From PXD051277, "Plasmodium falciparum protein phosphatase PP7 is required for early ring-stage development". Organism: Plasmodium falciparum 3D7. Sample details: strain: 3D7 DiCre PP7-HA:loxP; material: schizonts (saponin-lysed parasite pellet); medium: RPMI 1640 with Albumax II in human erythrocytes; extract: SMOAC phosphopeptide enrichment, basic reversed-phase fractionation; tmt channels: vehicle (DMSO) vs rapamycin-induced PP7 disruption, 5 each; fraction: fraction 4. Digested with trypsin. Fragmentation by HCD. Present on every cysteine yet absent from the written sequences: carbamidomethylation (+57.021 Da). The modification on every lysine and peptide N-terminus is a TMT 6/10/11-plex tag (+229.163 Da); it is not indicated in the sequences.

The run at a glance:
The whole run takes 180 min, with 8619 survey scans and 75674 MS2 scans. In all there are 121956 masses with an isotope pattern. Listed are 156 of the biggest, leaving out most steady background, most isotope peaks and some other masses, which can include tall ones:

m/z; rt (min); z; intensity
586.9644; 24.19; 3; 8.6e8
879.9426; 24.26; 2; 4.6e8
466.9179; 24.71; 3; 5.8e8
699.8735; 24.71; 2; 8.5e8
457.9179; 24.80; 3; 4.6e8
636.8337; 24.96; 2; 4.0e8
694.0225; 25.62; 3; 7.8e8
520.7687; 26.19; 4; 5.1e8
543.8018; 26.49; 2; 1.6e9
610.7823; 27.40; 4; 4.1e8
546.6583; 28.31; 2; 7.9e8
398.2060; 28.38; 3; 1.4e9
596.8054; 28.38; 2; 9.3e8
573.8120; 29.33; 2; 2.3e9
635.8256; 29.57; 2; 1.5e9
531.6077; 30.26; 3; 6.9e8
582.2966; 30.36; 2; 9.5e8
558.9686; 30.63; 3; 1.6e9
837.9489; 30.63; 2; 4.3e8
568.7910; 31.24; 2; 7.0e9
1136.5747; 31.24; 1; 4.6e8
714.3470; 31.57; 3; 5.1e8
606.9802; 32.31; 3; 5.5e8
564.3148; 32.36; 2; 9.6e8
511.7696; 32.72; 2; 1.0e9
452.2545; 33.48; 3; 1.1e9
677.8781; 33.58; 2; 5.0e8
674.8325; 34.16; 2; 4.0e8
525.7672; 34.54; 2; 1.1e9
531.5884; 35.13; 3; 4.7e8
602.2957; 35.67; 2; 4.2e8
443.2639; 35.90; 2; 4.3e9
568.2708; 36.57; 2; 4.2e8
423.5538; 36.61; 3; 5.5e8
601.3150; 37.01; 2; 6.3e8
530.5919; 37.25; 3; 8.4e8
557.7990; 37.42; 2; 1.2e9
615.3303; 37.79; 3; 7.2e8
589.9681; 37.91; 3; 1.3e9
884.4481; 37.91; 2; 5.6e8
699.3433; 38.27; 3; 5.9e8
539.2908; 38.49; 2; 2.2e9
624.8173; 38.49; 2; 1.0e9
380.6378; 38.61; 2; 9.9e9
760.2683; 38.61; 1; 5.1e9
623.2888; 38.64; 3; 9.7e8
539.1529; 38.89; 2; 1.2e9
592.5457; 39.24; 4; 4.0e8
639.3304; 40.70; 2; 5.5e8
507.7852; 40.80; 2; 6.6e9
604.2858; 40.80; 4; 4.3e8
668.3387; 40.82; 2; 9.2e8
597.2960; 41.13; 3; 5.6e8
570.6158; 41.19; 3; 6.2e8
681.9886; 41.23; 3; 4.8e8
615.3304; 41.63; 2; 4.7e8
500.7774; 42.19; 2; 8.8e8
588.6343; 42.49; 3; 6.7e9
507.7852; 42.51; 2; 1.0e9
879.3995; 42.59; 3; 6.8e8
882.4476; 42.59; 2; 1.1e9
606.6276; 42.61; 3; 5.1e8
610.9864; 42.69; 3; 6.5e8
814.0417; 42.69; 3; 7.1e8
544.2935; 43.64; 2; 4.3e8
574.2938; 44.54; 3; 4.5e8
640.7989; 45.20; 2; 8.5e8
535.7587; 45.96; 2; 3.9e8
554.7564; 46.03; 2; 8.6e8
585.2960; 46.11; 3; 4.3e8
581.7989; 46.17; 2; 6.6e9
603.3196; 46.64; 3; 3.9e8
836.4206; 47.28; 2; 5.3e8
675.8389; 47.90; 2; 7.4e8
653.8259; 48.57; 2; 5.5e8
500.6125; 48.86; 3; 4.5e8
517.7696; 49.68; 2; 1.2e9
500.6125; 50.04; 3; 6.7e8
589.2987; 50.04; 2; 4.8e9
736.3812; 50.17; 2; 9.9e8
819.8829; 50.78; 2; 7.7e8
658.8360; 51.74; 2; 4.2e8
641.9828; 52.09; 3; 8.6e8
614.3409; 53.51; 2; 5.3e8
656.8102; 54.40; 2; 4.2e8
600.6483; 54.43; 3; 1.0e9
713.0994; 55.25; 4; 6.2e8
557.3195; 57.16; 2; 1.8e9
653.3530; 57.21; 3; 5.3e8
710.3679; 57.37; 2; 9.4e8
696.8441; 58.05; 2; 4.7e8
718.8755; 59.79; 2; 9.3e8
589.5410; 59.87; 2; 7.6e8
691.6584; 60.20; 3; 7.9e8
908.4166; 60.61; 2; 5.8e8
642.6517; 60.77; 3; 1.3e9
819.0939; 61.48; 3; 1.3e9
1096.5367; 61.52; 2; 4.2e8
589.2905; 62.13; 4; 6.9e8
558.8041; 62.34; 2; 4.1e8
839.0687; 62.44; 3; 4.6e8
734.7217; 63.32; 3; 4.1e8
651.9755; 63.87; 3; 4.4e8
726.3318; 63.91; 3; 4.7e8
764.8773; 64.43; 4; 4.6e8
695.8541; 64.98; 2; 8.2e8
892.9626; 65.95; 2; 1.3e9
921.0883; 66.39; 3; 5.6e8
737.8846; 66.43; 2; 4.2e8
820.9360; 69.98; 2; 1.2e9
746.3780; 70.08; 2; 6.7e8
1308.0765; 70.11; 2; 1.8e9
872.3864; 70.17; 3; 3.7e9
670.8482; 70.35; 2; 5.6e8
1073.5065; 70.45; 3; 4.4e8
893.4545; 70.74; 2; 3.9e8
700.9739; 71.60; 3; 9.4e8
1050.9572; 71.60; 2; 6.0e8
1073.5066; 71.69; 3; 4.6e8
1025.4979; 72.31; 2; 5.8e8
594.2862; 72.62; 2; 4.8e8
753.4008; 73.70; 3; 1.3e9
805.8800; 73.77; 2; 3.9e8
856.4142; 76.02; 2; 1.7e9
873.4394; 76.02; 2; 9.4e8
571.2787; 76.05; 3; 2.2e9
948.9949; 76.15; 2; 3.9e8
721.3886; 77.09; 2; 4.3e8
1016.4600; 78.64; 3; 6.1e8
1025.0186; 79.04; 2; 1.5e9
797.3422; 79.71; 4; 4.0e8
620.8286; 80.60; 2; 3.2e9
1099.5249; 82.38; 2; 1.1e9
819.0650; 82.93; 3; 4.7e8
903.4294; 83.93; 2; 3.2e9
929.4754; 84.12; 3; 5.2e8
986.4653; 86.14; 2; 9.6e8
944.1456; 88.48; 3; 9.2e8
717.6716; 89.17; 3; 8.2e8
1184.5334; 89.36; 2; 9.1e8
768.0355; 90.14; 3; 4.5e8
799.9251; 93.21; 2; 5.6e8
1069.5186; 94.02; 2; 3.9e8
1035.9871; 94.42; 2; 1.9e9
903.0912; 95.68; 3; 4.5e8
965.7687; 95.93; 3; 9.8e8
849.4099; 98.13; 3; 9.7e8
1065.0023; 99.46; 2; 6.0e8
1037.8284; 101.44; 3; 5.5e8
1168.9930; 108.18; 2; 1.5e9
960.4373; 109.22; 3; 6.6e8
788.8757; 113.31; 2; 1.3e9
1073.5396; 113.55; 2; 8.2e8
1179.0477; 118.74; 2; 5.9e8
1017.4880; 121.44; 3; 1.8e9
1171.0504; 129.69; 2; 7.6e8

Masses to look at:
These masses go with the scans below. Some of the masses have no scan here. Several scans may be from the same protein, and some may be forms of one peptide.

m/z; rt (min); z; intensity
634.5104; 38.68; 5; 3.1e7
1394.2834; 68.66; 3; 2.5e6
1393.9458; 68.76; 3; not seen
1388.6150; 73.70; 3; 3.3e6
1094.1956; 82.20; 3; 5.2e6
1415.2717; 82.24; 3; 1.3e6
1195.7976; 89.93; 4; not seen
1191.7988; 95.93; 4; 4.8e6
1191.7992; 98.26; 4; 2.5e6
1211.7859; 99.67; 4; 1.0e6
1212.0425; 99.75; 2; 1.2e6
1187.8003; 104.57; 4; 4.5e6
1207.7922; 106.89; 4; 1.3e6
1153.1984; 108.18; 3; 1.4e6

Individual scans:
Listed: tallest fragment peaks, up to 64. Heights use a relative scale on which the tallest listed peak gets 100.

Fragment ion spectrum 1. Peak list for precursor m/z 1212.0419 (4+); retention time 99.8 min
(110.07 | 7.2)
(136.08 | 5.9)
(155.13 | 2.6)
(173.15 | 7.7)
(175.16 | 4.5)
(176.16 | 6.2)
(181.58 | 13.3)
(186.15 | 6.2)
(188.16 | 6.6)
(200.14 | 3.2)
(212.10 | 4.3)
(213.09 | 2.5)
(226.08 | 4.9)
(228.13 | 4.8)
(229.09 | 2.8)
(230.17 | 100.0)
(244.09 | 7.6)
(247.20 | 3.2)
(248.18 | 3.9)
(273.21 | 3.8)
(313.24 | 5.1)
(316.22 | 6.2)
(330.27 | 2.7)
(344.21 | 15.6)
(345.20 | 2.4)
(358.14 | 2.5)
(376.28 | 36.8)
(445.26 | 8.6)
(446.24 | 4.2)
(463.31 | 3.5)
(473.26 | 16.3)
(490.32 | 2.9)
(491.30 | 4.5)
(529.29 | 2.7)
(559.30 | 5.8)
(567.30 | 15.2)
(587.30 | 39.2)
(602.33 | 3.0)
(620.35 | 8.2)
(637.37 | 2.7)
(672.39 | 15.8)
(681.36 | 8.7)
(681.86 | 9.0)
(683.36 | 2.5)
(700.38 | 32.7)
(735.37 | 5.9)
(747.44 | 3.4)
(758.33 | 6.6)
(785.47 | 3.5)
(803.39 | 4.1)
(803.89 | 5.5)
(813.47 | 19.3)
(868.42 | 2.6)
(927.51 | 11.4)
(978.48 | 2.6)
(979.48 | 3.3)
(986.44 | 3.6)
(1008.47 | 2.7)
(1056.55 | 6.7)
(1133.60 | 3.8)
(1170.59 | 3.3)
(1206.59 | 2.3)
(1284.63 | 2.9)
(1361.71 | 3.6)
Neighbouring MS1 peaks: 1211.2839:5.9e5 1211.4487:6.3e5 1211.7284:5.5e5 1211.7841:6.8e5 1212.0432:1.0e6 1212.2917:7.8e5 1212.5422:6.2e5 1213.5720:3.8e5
Suggested sequence: NENLLNENNM(ox)DNINMQEKS(ph)ET(ph)EEDLDLERDEDK at M+1
Match confidence: low
Could also be: NENLLNENNMDNINM(ox)QEKS(ph)ET(ph)EEDLDLERDEDK at M+1 [low]
Identified fragments (top candidate):
internal NL-CO	200.14
internal EN-H2O	226.08
internal NL	228.13
internal NN	229.09
intact tag	230.17
internal EN	244.09
a_1	316.22
b_1	344.21
internal NEN	358.14
y_1	376.28
a_2	445.26
y_5(2+)	446.24
b_2	473.26
y_2	491.30
a_3	559.30
y_7(2+)	567.30
b_3	587.30
y_3-H2O	602.33
y_3	620.35
a_4	672.39
y_9(2+)	681.36
y_9(2+) M+1	681.86
b_4-NH3	683.36
b_4	700.38
y_4	735.37
a_5	785.47
y_11(2+)	803.39
y_11(2+) M+1	803.89
b_5	813.47
b_6	927.51
b_7	1056.55
y_7	1133.60
b_8	1170.59
b_9	1284.63
y_9	1361.71

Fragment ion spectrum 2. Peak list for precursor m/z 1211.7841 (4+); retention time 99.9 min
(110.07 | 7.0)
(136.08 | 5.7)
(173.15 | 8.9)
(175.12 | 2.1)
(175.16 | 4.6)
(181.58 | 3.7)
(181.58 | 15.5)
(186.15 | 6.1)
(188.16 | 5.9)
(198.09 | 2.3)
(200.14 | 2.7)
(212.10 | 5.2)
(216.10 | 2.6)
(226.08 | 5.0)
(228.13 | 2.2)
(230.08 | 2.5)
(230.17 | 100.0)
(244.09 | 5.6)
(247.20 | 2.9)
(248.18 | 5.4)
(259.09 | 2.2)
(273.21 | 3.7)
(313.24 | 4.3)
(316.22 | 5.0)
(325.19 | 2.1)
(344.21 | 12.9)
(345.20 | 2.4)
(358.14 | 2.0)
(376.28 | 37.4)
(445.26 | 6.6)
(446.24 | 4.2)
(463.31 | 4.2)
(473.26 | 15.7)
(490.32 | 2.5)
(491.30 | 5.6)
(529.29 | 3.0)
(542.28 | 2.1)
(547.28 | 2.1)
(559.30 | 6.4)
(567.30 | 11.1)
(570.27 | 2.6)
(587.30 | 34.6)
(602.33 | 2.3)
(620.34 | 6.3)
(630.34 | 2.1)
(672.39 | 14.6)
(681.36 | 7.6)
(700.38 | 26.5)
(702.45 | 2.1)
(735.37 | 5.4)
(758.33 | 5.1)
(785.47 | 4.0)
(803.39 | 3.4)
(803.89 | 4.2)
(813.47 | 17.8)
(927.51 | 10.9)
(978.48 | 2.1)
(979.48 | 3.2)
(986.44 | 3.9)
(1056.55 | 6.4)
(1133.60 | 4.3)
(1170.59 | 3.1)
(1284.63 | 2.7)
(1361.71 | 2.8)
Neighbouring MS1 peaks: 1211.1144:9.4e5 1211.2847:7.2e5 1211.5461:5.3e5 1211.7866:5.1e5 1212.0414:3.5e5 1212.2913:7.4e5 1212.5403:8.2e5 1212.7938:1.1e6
Suggested sequence: NENLLNENNM(ox)DNINMQEKS(ph)ET(ph)EEDLDLERDEDK
Match confidence: low
Could also be: NENLLNENNMDNINM(ox)QEKS(ph)ET(ph)EEDLDLERDEDK [low]
Identified fragments (top candidate):
internal NL-CO	200.14
internal EN-CO	216.10
internal EN-H2O	226.08
internal NL	228.13
internal DN	230.08
intact tag	230.17
internal EN	244.09
internal EE	259.09
a_1	316.22
b_1	344.21
internal NEN	358.14
y_1	376.28
a_2	445.26
y_5(2+)	446.24
b_2	473.26
y_2	491.30
a_3	559.30
y_7(2+)	567.30
b_3-NH3	570.27
b_3	587.30
y_3-H2O	602.33
y_3	620.34
a_4	672.39
y_9(2+)	681.36
b_4	700.38
y_4	735.37
a_5	785.47
y_11(2+)	803.39
y_11(2+) M+1	803.89
b_5	813.47
b_6	927.51
b_7	1056.55
y_7	1133.60
b_8	1170.59
b_9	1284.63
y_9	1361.71

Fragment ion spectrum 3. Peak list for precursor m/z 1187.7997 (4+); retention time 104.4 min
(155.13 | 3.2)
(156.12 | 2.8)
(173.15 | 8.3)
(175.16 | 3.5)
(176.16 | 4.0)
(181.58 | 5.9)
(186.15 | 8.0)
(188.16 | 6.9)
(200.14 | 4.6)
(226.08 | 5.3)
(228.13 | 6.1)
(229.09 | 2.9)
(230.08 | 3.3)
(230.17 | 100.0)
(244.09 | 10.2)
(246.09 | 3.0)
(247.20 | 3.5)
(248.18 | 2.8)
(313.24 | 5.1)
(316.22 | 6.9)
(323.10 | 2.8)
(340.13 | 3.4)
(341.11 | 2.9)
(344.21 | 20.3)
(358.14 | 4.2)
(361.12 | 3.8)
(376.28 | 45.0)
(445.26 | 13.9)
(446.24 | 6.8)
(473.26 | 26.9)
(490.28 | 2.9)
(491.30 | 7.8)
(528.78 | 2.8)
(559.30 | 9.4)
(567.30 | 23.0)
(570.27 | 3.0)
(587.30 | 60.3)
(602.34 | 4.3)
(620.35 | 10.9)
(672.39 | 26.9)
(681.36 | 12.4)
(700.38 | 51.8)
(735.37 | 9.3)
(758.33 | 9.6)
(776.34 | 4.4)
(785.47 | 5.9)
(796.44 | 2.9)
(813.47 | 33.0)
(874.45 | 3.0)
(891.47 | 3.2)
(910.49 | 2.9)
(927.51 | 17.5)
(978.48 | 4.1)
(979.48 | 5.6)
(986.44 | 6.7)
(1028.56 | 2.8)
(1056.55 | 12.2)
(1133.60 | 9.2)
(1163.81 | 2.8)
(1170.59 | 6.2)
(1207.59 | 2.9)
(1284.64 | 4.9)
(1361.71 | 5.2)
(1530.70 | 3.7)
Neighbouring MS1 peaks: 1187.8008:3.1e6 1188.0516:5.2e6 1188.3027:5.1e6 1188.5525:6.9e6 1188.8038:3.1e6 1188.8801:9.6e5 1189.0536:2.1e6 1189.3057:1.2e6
Suggested sequence: NENLLNENNMDNINMQEKS(ph)ETEEDLDLERDEDK
Match confidence: low
Could also be: NENLLNENNMDNINMQEKSET(ph)EEDLDLERDEDK [very low]
Identified fragments (top candidate):
internal NL-CO	200.14
internal EN-H2O	226.08
internal NL	228.13
internal NN	229.09
internal DN	230.08
intact tag	230.17
internal EN	244.09
internal NM	246.09
a_1	316.22
internal NEN-H2O	340.13
b_1	344.21
internal NEN	358.14
internal NMD	361.12
y_1	376.28
a_2	445.26
y_5(2+)	446.24
b_2	473.26
y_2	491.30
a_3	559.30
y_7(2+)	567.30
b_3-NH3	570.27
b_3	587.30
y_3-H2O	602.34
y_3	620.35
a_4	672.39
y_9(2+)	681.36
b_4	700.38
y_4	735.37
a_5	785.47
b_5-NH3	796.44
b_5	813.47
y_5-NH3	874.45
y_5	891.47
b_6-NH3	910.49
b_6	927.51
a_7	1028.56
b_7	1056.55
y_7	1133.60
b_8	1170.59
b_9	1284.64
y_9	1361.71
b_11	1530.70

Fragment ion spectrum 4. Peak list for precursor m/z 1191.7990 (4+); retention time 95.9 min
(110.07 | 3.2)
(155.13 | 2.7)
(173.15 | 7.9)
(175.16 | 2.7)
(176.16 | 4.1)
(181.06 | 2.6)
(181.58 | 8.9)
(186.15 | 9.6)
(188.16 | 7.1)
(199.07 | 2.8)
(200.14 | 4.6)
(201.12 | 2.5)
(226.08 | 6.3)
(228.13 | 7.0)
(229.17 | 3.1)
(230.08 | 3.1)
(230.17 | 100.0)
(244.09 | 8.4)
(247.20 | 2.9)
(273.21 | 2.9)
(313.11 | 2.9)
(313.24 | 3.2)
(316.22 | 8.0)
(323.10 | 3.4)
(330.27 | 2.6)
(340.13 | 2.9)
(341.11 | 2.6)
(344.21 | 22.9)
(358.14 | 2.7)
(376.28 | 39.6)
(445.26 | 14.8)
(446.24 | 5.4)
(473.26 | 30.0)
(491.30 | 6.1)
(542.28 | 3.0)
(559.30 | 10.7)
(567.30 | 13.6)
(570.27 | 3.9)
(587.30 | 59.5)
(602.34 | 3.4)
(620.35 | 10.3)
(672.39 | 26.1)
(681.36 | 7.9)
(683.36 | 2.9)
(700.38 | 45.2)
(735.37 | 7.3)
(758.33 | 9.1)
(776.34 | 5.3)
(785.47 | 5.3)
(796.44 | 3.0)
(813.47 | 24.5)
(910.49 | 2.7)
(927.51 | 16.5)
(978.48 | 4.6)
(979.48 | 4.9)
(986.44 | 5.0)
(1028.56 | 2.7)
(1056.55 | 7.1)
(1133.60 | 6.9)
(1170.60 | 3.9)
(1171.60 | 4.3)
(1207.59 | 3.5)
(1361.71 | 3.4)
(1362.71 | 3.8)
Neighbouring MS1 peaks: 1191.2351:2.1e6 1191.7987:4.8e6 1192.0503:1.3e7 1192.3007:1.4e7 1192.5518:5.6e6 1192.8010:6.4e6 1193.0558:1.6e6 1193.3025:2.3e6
Suggested sequence: NENLLNENNM(ox)DNINMQEKS(ph)ETEEDLDLERDEDK
Match confidence: very low
Could also be: NENLLNENNMDNINM(ox)QEKS(ph)ETEEDLDLERDEDK [very low]; NENLLNENNM(ox)DNINMQEKSET(ph)EEDLDLERDEDK [very low]
Identified fragments (top candidate):
internal NL-CO	200.14
internal EN-H2O	226.08
internal NL	228.13
internal DN	230.08
intact tag	230.17
internal EN	244.09
a_1	316.22
internal NEN-H2O	340.13
b_1	344.21
internal NEN	358.14
y_1	376.28
a_2	445.26
y_5(2+)	446.24
b_2	473.26
y_2	491.30
a_3	559.30
y_7(2+)	567.30
b_3-NH3	570.27
b_3	587.30
y_3-H2O	602.34
y_3	620.35
a_4	672.39
y_9(2+)	681.36
b_4-NH3	683.36
b_4	700.38
y_4	735.37
a_5	785.47
b_5-NH3	796.44
b_5	813.47
b_6-NH3	910.49
b_6	927.51
a_7	1028.56
b_7	1056.55
y_7	1133.60
b_8	1170.60
b_8 M+1	1171.60
y_9	1361.71
y_9 M+1	1362.71

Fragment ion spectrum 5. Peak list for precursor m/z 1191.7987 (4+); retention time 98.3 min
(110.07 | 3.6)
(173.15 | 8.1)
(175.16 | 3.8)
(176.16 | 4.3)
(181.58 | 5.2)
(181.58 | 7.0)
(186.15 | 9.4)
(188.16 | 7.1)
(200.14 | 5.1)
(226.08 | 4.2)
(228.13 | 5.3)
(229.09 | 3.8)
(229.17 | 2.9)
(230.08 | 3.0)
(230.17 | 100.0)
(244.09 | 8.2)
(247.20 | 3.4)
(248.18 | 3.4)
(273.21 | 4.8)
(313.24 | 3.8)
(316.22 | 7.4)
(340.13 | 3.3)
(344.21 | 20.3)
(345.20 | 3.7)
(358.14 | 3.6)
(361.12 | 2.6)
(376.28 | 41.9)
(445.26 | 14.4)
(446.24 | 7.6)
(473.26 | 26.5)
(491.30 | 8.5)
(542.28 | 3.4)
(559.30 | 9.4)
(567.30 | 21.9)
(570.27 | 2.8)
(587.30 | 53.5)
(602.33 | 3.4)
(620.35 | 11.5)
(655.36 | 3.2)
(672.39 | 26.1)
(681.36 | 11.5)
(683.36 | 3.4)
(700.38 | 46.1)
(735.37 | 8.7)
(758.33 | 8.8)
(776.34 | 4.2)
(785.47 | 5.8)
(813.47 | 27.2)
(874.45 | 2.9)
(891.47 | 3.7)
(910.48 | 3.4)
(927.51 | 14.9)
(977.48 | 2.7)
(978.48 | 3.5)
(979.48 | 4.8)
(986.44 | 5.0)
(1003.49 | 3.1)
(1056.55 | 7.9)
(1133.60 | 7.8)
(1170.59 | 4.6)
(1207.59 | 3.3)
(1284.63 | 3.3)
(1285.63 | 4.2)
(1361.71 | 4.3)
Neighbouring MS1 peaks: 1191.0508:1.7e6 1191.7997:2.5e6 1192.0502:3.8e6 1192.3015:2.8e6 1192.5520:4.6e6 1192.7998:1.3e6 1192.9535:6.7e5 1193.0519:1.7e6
Suggested sequence: NENLLNENNMDNINM(ox)QEKS(ph)ETEEDLDLERDEDK
Match confidence: low
Could also be: NENLLNENNM(ox)DNINMQEKS(ph)ETEEDLDLERDEDK [very low]; NENLLNENNMDNINM(ox)QEKSET(ph)EEDLDLERDEDK [very low]
Identified fragments (top candidate):
internal NL-CO	200.14
internal EN-H2O	226.08
internal NL	228.13
internal NN	229.09
internal DN	230.08
intact tag	230.17
internal EN	244.09
a_1	316.22
internal NEN-H2O	340.13
b_1	344.21
internal NEN	358.14
internal NMD	361.12
y_1	376.28
a_2	445.26
y_5(2+)	446.24
b_2	473.26
y_2	491.30
a_3	559.30
y_7(2+)	567.30
b_3-NH3	570.27
b_3	587.30
y_3-H2O	602.33
y_3	620.35
a_4	672.39
y_9(2+)	681.36
b_4-NH3	683.36
b_4	700.38
y_4	735.37
a_5	785.47
b_5	813.47
y_5-NH3	874.45
y_5	891.47
b_6-NH3	910.48
b_6	927.51
y_6-NH3	1003.49
b_7	1056.55
y_7	1133.60
b_8	1170.59
b_9	1284.63
b_9 M+1	1285.63
y_9	1361.71

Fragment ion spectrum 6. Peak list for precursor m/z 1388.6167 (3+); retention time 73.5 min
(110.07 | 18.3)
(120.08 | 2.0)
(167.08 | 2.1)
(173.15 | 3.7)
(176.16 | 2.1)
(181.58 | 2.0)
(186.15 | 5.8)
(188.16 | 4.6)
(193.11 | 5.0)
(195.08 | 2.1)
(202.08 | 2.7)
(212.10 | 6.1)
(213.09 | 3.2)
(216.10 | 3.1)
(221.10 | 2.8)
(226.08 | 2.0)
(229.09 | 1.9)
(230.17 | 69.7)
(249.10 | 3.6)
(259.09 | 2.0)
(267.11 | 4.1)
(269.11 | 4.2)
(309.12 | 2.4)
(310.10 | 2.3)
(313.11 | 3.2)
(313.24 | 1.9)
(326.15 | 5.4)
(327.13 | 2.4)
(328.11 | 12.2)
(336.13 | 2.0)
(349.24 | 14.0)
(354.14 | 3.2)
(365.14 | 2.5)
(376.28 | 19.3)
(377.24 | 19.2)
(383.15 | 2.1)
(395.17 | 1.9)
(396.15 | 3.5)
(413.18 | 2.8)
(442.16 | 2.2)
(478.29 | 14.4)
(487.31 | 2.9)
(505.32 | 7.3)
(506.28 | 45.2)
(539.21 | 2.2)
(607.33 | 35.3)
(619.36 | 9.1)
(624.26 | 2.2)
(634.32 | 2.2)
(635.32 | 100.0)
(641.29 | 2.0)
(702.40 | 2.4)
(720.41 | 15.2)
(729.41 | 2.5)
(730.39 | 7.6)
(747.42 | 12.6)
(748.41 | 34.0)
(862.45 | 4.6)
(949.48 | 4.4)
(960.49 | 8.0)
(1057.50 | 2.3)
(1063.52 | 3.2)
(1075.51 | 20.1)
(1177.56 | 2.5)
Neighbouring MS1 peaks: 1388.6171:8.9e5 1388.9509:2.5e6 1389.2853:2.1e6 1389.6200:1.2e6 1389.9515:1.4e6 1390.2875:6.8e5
Suggested sequence: FEEIPDDPNNSLDNTENSEHMNTNNNSDQNEK
Match confidence: high
Could also be: nothing close
Identified fragments:
H immonium	110.07
F immonium	120.08
internal NS	202.08
internal PN	212.10
internal PD	213.09
internal NT	216.10
internal NN	229.09
intact tag	230.17
internal EH-H2O	249.10
internal EE	259.09
internal EH	267.11
internal HM	269.11
internal PNN	326.15
internal DPN	327.13
internal PDD	328.11
internal SEH-H2O	336.13
a_1	349.24
internal SEH	354.14
y_1	376.28
b_1	377.24
internal HMN	383.15
internal PNNS	413.18
internal DDPN	442.16
a_2	478.29
y_2-H2O	487.31
y_2	505.32
b_2	506.28
internal PDDPN	539.21
a_3	607.33
y_3	619.36
b_3	635.32
internal PNNSLD	641.29
a_4	720.41
y_4-H2O	729.41
b_4-H2O	730.39
y_4	747.42
b_4	748.41
y_5	862.45
y_6	949.48
b_6	960.49
b_7-H2O	1057.50
y_7	1063.52
b_7	1075.51
y_8	1177.56

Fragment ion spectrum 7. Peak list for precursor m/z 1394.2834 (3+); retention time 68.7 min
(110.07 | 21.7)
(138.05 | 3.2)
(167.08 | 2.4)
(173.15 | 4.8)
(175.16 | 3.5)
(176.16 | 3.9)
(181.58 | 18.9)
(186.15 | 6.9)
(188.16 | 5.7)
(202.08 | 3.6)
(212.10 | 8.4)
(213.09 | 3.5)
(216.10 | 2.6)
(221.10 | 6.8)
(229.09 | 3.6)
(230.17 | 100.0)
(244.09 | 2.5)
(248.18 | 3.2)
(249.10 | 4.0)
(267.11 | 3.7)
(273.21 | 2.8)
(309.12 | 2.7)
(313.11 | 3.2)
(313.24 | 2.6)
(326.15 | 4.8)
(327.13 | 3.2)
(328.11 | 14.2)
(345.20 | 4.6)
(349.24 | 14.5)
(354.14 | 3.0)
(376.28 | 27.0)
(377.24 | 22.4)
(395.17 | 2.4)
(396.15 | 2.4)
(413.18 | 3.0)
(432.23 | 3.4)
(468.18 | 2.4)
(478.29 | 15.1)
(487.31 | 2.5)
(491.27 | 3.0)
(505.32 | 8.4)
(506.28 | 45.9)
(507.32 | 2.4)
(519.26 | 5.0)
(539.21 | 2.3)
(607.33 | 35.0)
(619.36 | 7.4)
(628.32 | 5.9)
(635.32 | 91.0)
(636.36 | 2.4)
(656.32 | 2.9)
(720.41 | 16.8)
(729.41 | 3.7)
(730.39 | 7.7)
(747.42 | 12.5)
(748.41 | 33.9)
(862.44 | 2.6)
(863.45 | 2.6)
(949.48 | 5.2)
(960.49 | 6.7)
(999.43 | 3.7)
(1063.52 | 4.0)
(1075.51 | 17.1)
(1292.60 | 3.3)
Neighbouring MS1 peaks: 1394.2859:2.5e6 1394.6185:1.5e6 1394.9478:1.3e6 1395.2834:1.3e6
Suggested sequence: FEEIPDDPNNSLDNTENSEHM(ox)NTNNNSDQNEK at M+1
Match confidence: moderate
Could also be: FEEIPDDPNNSLDNTENSEHM(ox)NTNN(deam)NSDQNEK [very low]
Identified fragments (top candidate):
H immonium	110.07
internal NS	202.08
internal PN	212.10
internal PD	213.09
internal NT	216.10
internal NN	229.09
intact tag	230.17
internal EN	244.09
internal EH-H2O	249.10
internal EH	267.11
internal PNN	326.15
internal DPN	327.13
internal PDD	328.11
a_1	349.24
internal SEH	354.14
y_1	376.28
b_1	377.24
internal PNNS	413.18
internal NSEH	468.18
a_2	478.29
y_2-H2O	487.31
y_2	505.32
b_2	506.28
internal PDDPN	539.21
a_3	607.33
y_3	619.36
b_3	635.32
a_4	720.41
y_4-H2O	729.41
b_4-H2O	730.39
y_4	747.42
b_4	748.41
y_5	862.44
y_5 M+1	863.45
y_6	949.48
b_6	960.49
y_7	1063.52
b_7	1075.51

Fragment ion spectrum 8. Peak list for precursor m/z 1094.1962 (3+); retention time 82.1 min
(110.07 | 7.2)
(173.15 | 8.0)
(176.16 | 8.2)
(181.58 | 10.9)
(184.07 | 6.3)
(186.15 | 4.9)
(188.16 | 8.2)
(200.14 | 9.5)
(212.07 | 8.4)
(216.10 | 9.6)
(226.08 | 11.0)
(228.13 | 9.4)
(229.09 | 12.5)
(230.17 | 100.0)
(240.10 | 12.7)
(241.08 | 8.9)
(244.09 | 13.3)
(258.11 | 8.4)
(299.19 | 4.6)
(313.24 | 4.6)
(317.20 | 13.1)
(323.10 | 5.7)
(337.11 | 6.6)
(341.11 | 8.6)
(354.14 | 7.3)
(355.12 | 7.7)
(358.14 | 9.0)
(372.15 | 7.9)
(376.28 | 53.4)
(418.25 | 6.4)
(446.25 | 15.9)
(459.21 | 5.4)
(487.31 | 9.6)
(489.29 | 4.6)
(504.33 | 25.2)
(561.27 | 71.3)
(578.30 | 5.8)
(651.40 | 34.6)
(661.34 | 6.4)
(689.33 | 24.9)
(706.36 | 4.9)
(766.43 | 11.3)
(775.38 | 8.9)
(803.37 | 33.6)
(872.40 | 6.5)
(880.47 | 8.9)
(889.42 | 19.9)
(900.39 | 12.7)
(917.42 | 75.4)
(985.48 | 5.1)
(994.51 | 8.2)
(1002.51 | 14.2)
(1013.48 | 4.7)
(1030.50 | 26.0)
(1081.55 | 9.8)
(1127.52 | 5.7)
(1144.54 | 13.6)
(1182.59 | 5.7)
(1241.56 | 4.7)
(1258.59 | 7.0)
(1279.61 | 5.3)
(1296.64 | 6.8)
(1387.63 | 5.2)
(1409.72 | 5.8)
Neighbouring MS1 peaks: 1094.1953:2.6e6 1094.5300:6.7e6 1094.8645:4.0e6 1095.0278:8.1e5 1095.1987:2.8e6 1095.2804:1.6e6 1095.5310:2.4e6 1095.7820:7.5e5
Suggested sequence: SEDQNNINNEQENILNTSNNDFQK
Match confidence: very high
Could also be: nothing close
Identified fragments:
internal NI-CO	200.14
internal NT	216.10
internal NI	228.13
internal NN	229.09
intact tag	230.17
internal EQ-H2O	240.10
internal DQ	244.09
internal EQ	258.11
b_1	317.20
internal NEQ-H2O	354.14
internal DQN	358.14
internal NEQ	372.15
y_1	376.28
a_2	418.25
b_2	446.25
y_2-NH3	487.31
y_2	504.33
b_3	561.27
y_3	651.40
a_4	661.34
b_4	689.33
y_4	766.43
a_5	775.38
b_5	803.37
y_5	880.47
a_6	889.42
b_6-NH3	900.39
b_6	917.42
y_6	994.51
a_7	1002.51
b_7-NH3	1013.48
b_7	1030.50
y_7	1081.55
b_8-NH3	1127.52
b_8	1144.54
y_8	1182.59
b_9-NH3	1241.56
b_9	1258.59
y_9-NH3	1279.61
y_9	1296.64
b_10	1387.63
y_10	1409.72

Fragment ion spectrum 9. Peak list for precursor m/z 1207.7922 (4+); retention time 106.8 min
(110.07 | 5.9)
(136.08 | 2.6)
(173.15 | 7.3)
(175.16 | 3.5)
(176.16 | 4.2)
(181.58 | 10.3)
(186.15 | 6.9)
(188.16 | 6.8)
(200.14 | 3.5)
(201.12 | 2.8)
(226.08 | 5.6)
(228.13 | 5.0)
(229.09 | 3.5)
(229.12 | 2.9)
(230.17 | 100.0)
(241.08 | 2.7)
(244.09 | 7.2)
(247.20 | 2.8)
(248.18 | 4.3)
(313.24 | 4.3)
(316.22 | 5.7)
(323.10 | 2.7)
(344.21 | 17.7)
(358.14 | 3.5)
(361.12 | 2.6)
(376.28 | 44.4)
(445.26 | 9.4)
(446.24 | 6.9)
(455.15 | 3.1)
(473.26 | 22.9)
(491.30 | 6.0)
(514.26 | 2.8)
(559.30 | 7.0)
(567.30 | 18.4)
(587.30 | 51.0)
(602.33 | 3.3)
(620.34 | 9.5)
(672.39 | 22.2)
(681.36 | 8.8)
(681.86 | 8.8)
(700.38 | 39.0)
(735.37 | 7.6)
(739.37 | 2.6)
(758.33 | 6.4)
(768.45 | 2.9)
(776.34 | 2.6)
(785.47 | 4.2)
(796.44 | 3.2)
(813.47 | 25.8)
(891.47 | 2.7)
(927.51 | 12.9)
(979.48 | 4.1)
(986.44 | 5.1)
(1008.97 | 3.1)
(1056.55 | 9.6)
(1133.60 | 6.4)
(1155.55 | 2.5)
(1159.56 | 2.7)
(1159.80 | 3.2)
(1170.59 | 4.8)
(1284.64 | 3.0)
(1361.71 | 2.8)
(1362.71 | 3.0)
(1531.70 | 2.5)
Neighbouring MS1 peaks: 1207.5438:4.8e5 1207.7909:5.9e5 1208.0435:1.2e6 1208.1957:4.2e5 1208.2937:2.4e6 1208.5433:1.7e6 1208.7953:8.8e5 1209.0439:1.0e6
Suggested sequence: NENLLNENNMDNINMQEKS(ph)ET(ph)EEDLDLERDEDK
Match confidence: very high
Could also be: nothing close
Identified fragments:
internal NL-CO	200.14
internal DL-CO	201.12
internal EN-H2O	226.08
internal NL	228.13
internal NN	229.09
internal DL	229.12
intact tag	230.17
internal EN	244.09
a_1	316.22
b_1	344.21
internal NEN	358.14
internal NMD	361.12
y_1	376.28
a_2	445.26
y_5(2+)	446.24
b_2	473.26
y_2	491.30
internal DLER	514.26
a_3	559.30
y_7(2+)	567.30
b_3	587.30
y_3-H2O	602.33
y_3	620.34
a_4	672.39
y_9(2+)	681.36
y_9(2+) M+1	681.86
b_4	700.38
y_4	735.37
a_5	785.47
b_5-NH3	796.44
b_5	813.47
y_5	891.47
b_6	927.51
b_7	1056.55
y_7	1133.60
b_8	1170.59
b_9	1284.64
y_9	1361.71
y_9 M+1	1362.71

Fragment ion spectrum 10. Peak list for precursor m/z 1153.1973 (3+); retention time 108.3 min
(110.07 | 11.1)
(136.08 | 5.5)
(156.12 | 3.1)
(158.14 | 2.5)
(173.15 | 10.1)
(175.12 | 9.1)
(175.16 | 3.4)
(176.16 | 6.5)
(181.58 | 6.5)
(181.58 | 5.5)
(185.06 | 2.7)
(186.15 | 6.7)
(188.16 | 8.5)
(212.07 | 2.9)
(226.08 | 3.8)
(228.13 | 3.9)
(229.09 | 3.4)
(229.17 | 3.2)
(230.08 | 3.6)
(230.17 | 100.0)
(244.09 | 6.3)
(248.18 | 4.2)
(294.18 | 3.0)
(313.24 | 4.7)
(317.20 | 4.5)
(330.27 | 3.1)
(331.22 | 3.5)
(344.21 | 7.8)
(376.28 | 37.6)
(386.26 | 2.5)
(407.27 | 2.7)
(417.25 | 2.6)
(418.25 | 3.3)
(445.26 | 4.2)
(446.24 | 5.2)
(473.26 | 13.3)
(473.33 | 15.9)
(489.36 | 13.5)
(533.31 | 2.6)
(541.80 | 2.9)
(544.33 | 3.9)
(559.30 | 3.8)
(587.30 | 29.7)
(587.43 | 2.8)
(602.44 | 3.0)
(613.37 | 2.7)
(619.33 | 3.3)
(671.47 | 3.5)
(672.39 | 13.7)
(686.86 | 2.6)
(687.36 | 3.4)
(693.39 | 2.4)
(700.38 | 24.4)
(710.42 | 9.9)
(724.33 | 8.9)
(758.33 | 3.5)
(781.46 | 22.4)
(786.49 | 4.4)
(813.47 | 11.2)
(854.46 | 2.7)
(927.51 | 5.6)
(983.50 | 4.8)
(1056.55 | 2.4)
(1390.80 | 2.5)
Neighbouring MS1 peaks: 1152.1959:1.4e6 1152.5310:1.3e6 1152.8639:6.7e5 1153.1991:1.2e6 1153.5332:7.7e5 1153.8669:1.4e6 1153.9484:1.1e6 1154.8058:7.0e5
Suggested sequence: S(ph)ET(ph)EEDLDLERDEDKHDAPPVIER at M+2
Match confidence: high
Could also be: nothing close
Identified fragments:
H immonium	110.07
y_1	175.12
intact tag	230.17
y_3	417.25
y_5	613.37
y_6-NH3	693.39
y_6	710.42
y_7	781.46
y_10	1390.80

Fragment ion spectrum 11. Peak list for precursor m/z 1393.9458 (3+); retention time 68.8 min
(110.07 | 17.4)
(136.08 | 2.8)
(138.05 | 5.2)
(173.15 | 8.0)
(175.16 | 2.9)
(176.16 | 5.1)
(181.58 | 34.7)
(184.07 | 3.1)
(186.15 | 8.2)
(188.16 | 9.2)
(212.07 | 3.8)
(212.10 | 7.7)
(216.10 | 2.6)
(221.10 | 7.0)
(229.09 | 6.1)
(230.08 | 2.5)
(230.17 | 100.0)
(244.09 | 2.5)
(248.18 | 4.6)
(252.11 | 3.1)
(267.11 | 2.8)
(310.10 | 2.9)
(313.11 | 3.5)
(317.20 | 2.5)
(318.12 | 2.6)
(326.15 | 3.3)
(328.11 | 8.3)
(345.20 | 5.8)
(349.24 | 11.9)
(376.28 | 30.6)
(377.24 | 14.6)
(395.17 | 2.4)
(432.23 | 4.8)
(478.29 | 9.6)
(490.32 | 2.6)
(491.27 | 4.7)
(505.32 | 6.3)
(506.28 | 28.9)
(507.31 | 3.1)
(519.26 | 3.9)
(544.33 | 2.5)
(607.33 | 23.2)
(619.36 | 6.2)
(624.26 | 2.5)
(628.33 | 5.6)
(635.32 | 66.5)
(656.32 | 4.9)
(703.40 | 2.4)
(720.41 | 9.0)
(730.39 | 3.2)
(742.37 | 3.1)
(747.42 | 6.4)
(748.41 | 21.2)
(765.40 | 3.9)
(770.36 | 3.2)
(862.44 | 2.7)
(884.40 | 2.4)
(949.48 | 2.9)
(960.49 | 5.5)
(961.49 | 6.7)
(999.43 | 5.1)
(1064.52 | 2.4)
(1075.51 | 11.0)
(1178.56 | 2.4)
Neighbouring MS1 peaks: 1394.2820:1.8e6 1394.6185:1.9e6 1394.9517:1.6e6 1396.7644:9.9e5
Relative to scan 6, this peptide measures about 15.99 Da heavier. Shared peaks include scan 6's b_6, b_7, y_1, y_2, y_3, y_4, y_5 and y_6.
Suggested sequence: FEEIPDDPNNSLDNTENSEHM(ox)NTNNNSDQNEK
Match confidence: high
Could also be: nothing close
Identified fragments:
H immonium	110.07
internal PN	212.10
internal NT	216.10
internal NN	229.09
internal DN	230.08
intact tag	230.17
internal EN	244.09
internal EH	267.11
internal PNN	326.15
internal PDD	328.11
a_1	349.24
y_1	376.28
b_1	377.24
a_2	478.29
y_2	505.32
b_2	506.28
a_3	607.33
y_3	619.36
b_3	635.32
a_4	720.41
b_4-H2O	730.39
y_4	747.42
b_4	748.41
y_5	862.44
y_6	949.48
b_6	960.49
b_6 M+1	961.49
b_7	1075.51

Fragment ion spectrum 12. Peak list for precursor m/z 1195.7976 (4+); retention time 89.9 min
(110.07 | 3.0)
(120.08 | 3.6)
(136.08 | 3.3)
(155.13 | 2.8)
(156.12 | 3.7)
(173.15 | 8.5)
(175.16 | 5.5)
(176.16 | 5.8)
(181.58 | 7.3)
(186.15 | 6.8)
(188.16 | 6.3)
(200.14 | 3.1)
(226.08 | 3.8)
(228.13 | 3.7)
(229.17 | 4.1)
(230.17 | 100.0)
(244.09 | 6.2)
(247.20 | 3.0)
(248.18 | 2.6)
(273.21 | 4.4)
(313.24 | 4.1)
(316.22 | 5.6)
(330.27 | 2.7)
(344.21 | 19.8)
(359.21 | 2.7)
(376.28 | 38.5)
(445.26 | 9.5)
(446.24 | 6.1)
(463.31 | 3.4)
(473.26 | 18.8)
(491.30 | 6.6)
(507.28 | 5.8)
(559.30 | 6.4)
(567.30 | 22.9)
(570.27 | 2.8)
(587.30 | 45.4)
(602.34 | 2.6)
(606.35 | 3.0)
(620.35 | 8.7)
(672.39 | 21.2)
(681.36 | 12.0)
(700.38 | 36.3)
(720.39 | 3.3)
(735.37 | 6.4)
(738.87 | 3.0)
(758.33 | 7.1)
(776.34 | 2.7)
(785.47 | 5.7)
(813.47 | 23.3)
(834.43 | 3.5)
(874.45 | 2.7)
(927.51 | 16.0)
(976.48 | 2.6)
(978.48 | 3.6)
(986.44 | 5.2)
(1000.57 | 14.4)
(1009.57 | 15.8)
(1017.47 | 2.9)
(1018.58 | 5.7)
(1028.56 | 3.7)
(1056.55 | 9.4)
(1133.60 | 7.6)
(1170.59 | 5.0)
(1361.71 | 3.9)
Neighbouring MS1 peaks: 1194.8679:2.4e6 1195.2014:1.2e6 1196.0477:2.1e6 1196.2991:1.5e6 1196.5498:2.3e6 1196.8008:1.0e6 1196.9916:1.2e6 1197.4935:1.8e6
Compared with scan 9, this peptide measures about 47.98 Da lighter. Shared peaks include scan 9's y_2, y_3, y_4, y_5(2+), y_7, y_7(2+), y_9 and y_9(2+).
Suggested sequence: NENLLNENNM(ox)DNINM(ox)QEKS(ph)ETEEDLDLERDEDK
Match confidence: low
Could also be: NENLLNENNM(ox)DNINM(ox)QEKSET(ph)EEDLDLERDEDK [very low]
Identified fragments (top candidate):
internal NL-CO	200.14
internal EN-H2O	226.08
internal NL	228.13
intact tag	230.17
internal EN	244.09
a_1	316.22
b_1	344.21
y_1	376.28
a_2	445.26
y_5(2+)	446.24
b_2	473.26
y_2	491.30
a_3	559.30
y_7(2+)	567.30
b_3-NH3	570.27
b_3	587.30
y_3-H2O	602.34
y_3	620.35
a_4	672.39
y_9(2+)	681.36
b_4	700.38
y_4	735.37
y_10(2+)	738.87
a_5	785.47
b_5	813.47
y_5-NH3	874.45
b_6	927.51
y_15-H3PO4(2+)	1017.47
a_7	1028.56
b_7	1056.55
y_7	1133.60
b_8	1170.59
y_9	1361.71

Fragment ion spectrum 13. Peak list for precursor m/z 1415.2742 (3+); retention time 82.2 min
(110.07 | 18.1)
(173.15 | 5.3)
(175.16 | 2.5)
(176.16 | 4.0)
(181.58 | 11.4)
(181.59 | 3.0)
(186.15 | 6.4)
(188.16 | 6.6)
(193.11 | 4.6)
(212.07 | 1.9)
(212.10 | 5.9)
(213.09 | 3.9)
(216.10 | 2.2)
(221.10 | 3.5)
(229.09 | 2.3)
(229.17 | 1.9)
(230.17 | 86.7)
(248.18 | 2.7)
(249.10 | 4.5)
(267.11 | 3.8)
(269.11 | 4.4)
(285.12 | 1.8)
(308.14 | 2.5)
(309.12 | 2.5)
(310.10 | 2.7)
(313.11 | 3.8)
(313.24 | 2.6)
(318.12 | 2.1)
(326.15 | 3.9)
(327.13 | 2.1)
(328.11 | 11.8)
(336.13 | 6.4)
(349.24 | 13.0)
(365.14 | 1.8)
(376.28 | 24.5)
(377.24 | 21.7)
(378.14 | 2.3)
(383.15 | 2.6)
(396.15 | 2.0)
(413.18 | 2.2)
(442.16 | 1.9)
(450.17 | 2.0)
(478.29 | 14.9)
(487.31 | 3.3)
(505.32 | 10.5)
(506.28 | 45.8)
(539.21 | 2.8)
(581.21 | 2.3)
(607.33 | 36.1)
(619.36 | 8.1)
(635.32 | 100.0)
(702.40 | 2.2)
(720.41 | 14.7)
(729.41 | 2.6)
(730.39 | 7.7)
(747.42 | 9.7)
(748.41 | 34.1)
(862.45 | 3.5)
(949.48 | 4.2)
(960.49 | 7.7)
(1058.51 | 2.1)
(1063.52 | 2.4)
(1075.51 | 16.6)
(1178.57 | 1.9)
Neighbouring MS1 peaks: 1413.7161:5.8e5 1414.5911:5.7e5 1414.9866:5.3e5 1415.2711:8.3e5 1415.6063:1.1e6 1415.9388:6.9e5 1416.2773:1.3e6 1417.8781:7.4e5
Suggested sequence: FEEIPDDPNNSLDNTENSEHMNT(ph)NNNSDQNEK
Match confidence: very low
Could also be: FEEIPDDPNNS(ph)LDNTENSEHMNTNNNSDQNEK [very low]; FEEIPDDPNNSLDNTENS(ph)EHMNTNNNSDQNEK [very low]; FEEIPDDPNNSLDNT(ph)ENSEHMNTNNNSDQNEK [very low]
Identified fragments (top candidate):
H immonium	110.07
internal PN	212.10
internal PD	213.09
internal NT	216.10
internal NN	229.09
intact tag	230.17
internal EH-H2O	249.10
internal EH	267.11
internal HM	269.11
internal PNN	326.15
internal DPN	327.13
internal PDD	328.11
a_1	349.24
y_1	376.28
b_1	377.24
internal HMN	383.15
internal PNNS	413.18
internal DDPN	442.16
a_2	478.29
y_2-H2O	487.31
y_2	505.32
b_2	506.28
internal PDDPN	539.21
a_3	607.33
y_3	619.36
b_3	635.32
a_4	720.41
y_4-H2O	729.41
b_4-H2O	730.39
y_4	747.42
b_4	748.41
y_5	862.45
y_6	949.48
b_6	960.49
y_7	1063.52
b_7	1075.51

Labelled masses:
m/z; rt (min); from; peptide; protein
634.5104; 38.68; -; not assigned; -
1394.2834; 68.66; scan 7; FEEIPDDPNNSLDNTENSEHM(ox)NTNNNSDQNEK at M+1 (uncertain); protein-serine/threonine phosphatase (Q8IHY0), if the peptide is right
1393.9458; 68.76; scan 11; FEEIPDDPNNSLDNTENSEHM(ox)NTNNNSDQNEK; protein-serine/threonine phosphatase (Q8IHY0)
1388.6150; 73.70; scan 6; FEEIPDDPNNSLDNTENSEHMNTNNNSDQNEK; protein-serine/threonine phosphatase (Q8IHY0)
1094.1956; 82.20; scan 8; SEDQNNINNEQENILNTSNNDFQK; protein-serine/threonine phosphatase (Q8IHY0)
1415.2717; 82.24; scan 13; FEEIPDDPNNSLDNTENSEHMNT(ph)NNNSDQNEK (site uncertain); protein-serine/threonine phosphatase (Q8IHY0)
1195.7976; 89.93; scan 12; NENLLNENNM(ox)DNINM(ox)QEKS(ph)ETEEDLDLERDEDK (site uncertain); protein-serine/threonine phosphatase (Q8IHY0)
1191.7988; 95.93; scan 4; NENLLNENNM(ox)DNINMQEKS(ph)ETEEDLDLERDEDK (site uncertain); protein-serine/threonine phosphatase (Q8IHY0)
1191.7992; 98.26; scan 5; NENLLNENNMDNINM(ox)QEKS(ph)ETEEDLDLERDEDK (site uncertain); protein-serine/threonine phosphatase (Q8IHY0)
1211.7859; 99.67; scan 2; NENLLNENNM(ox)DNINMQEKS(ph)ET(ph)EEDLDLERDEDK (site uncertain); protein-serine/threonine phosphatase (Q8IHY0)
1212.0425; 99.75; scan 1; NENLLNENNM(ox)DNINMQEKS(ph)ET(ph)EEDLDLERDEDK at M+1 (site uncertain); protein-serine/threonine phosphatase (Q8IHY0)
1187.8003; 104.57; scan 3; NENLLNENNMDNINMQEKS(ph)ETEEDLDLERDEDK (site uncertain); protein-serine/threonine phosphatase (Q8IHY0)
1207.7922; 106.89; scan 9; NENLLNENNMDNINMQEKS(ph)ET(ph)EEDLDLERDEDK; protein-serine/threonine phosphatase (Q8IHY0)
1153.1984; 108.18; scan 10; S(ph)ET(ph)EEDLDLERDEDKHDAPPVIER at M+2; protein-serine/threonine phosphatase (Q8IHY0)

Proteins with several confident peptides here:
- Scans 1, 2, 3, 4, 5, 6, 8, 9, 10, 11, 12 and 13: 4 peptides of protein-serine/threonine phosphatase (PF3D7_1138500, Q8IHY0). These scans cover residues 763-794 and 797-862 of its 924 residues. Scan 7 may belong here too.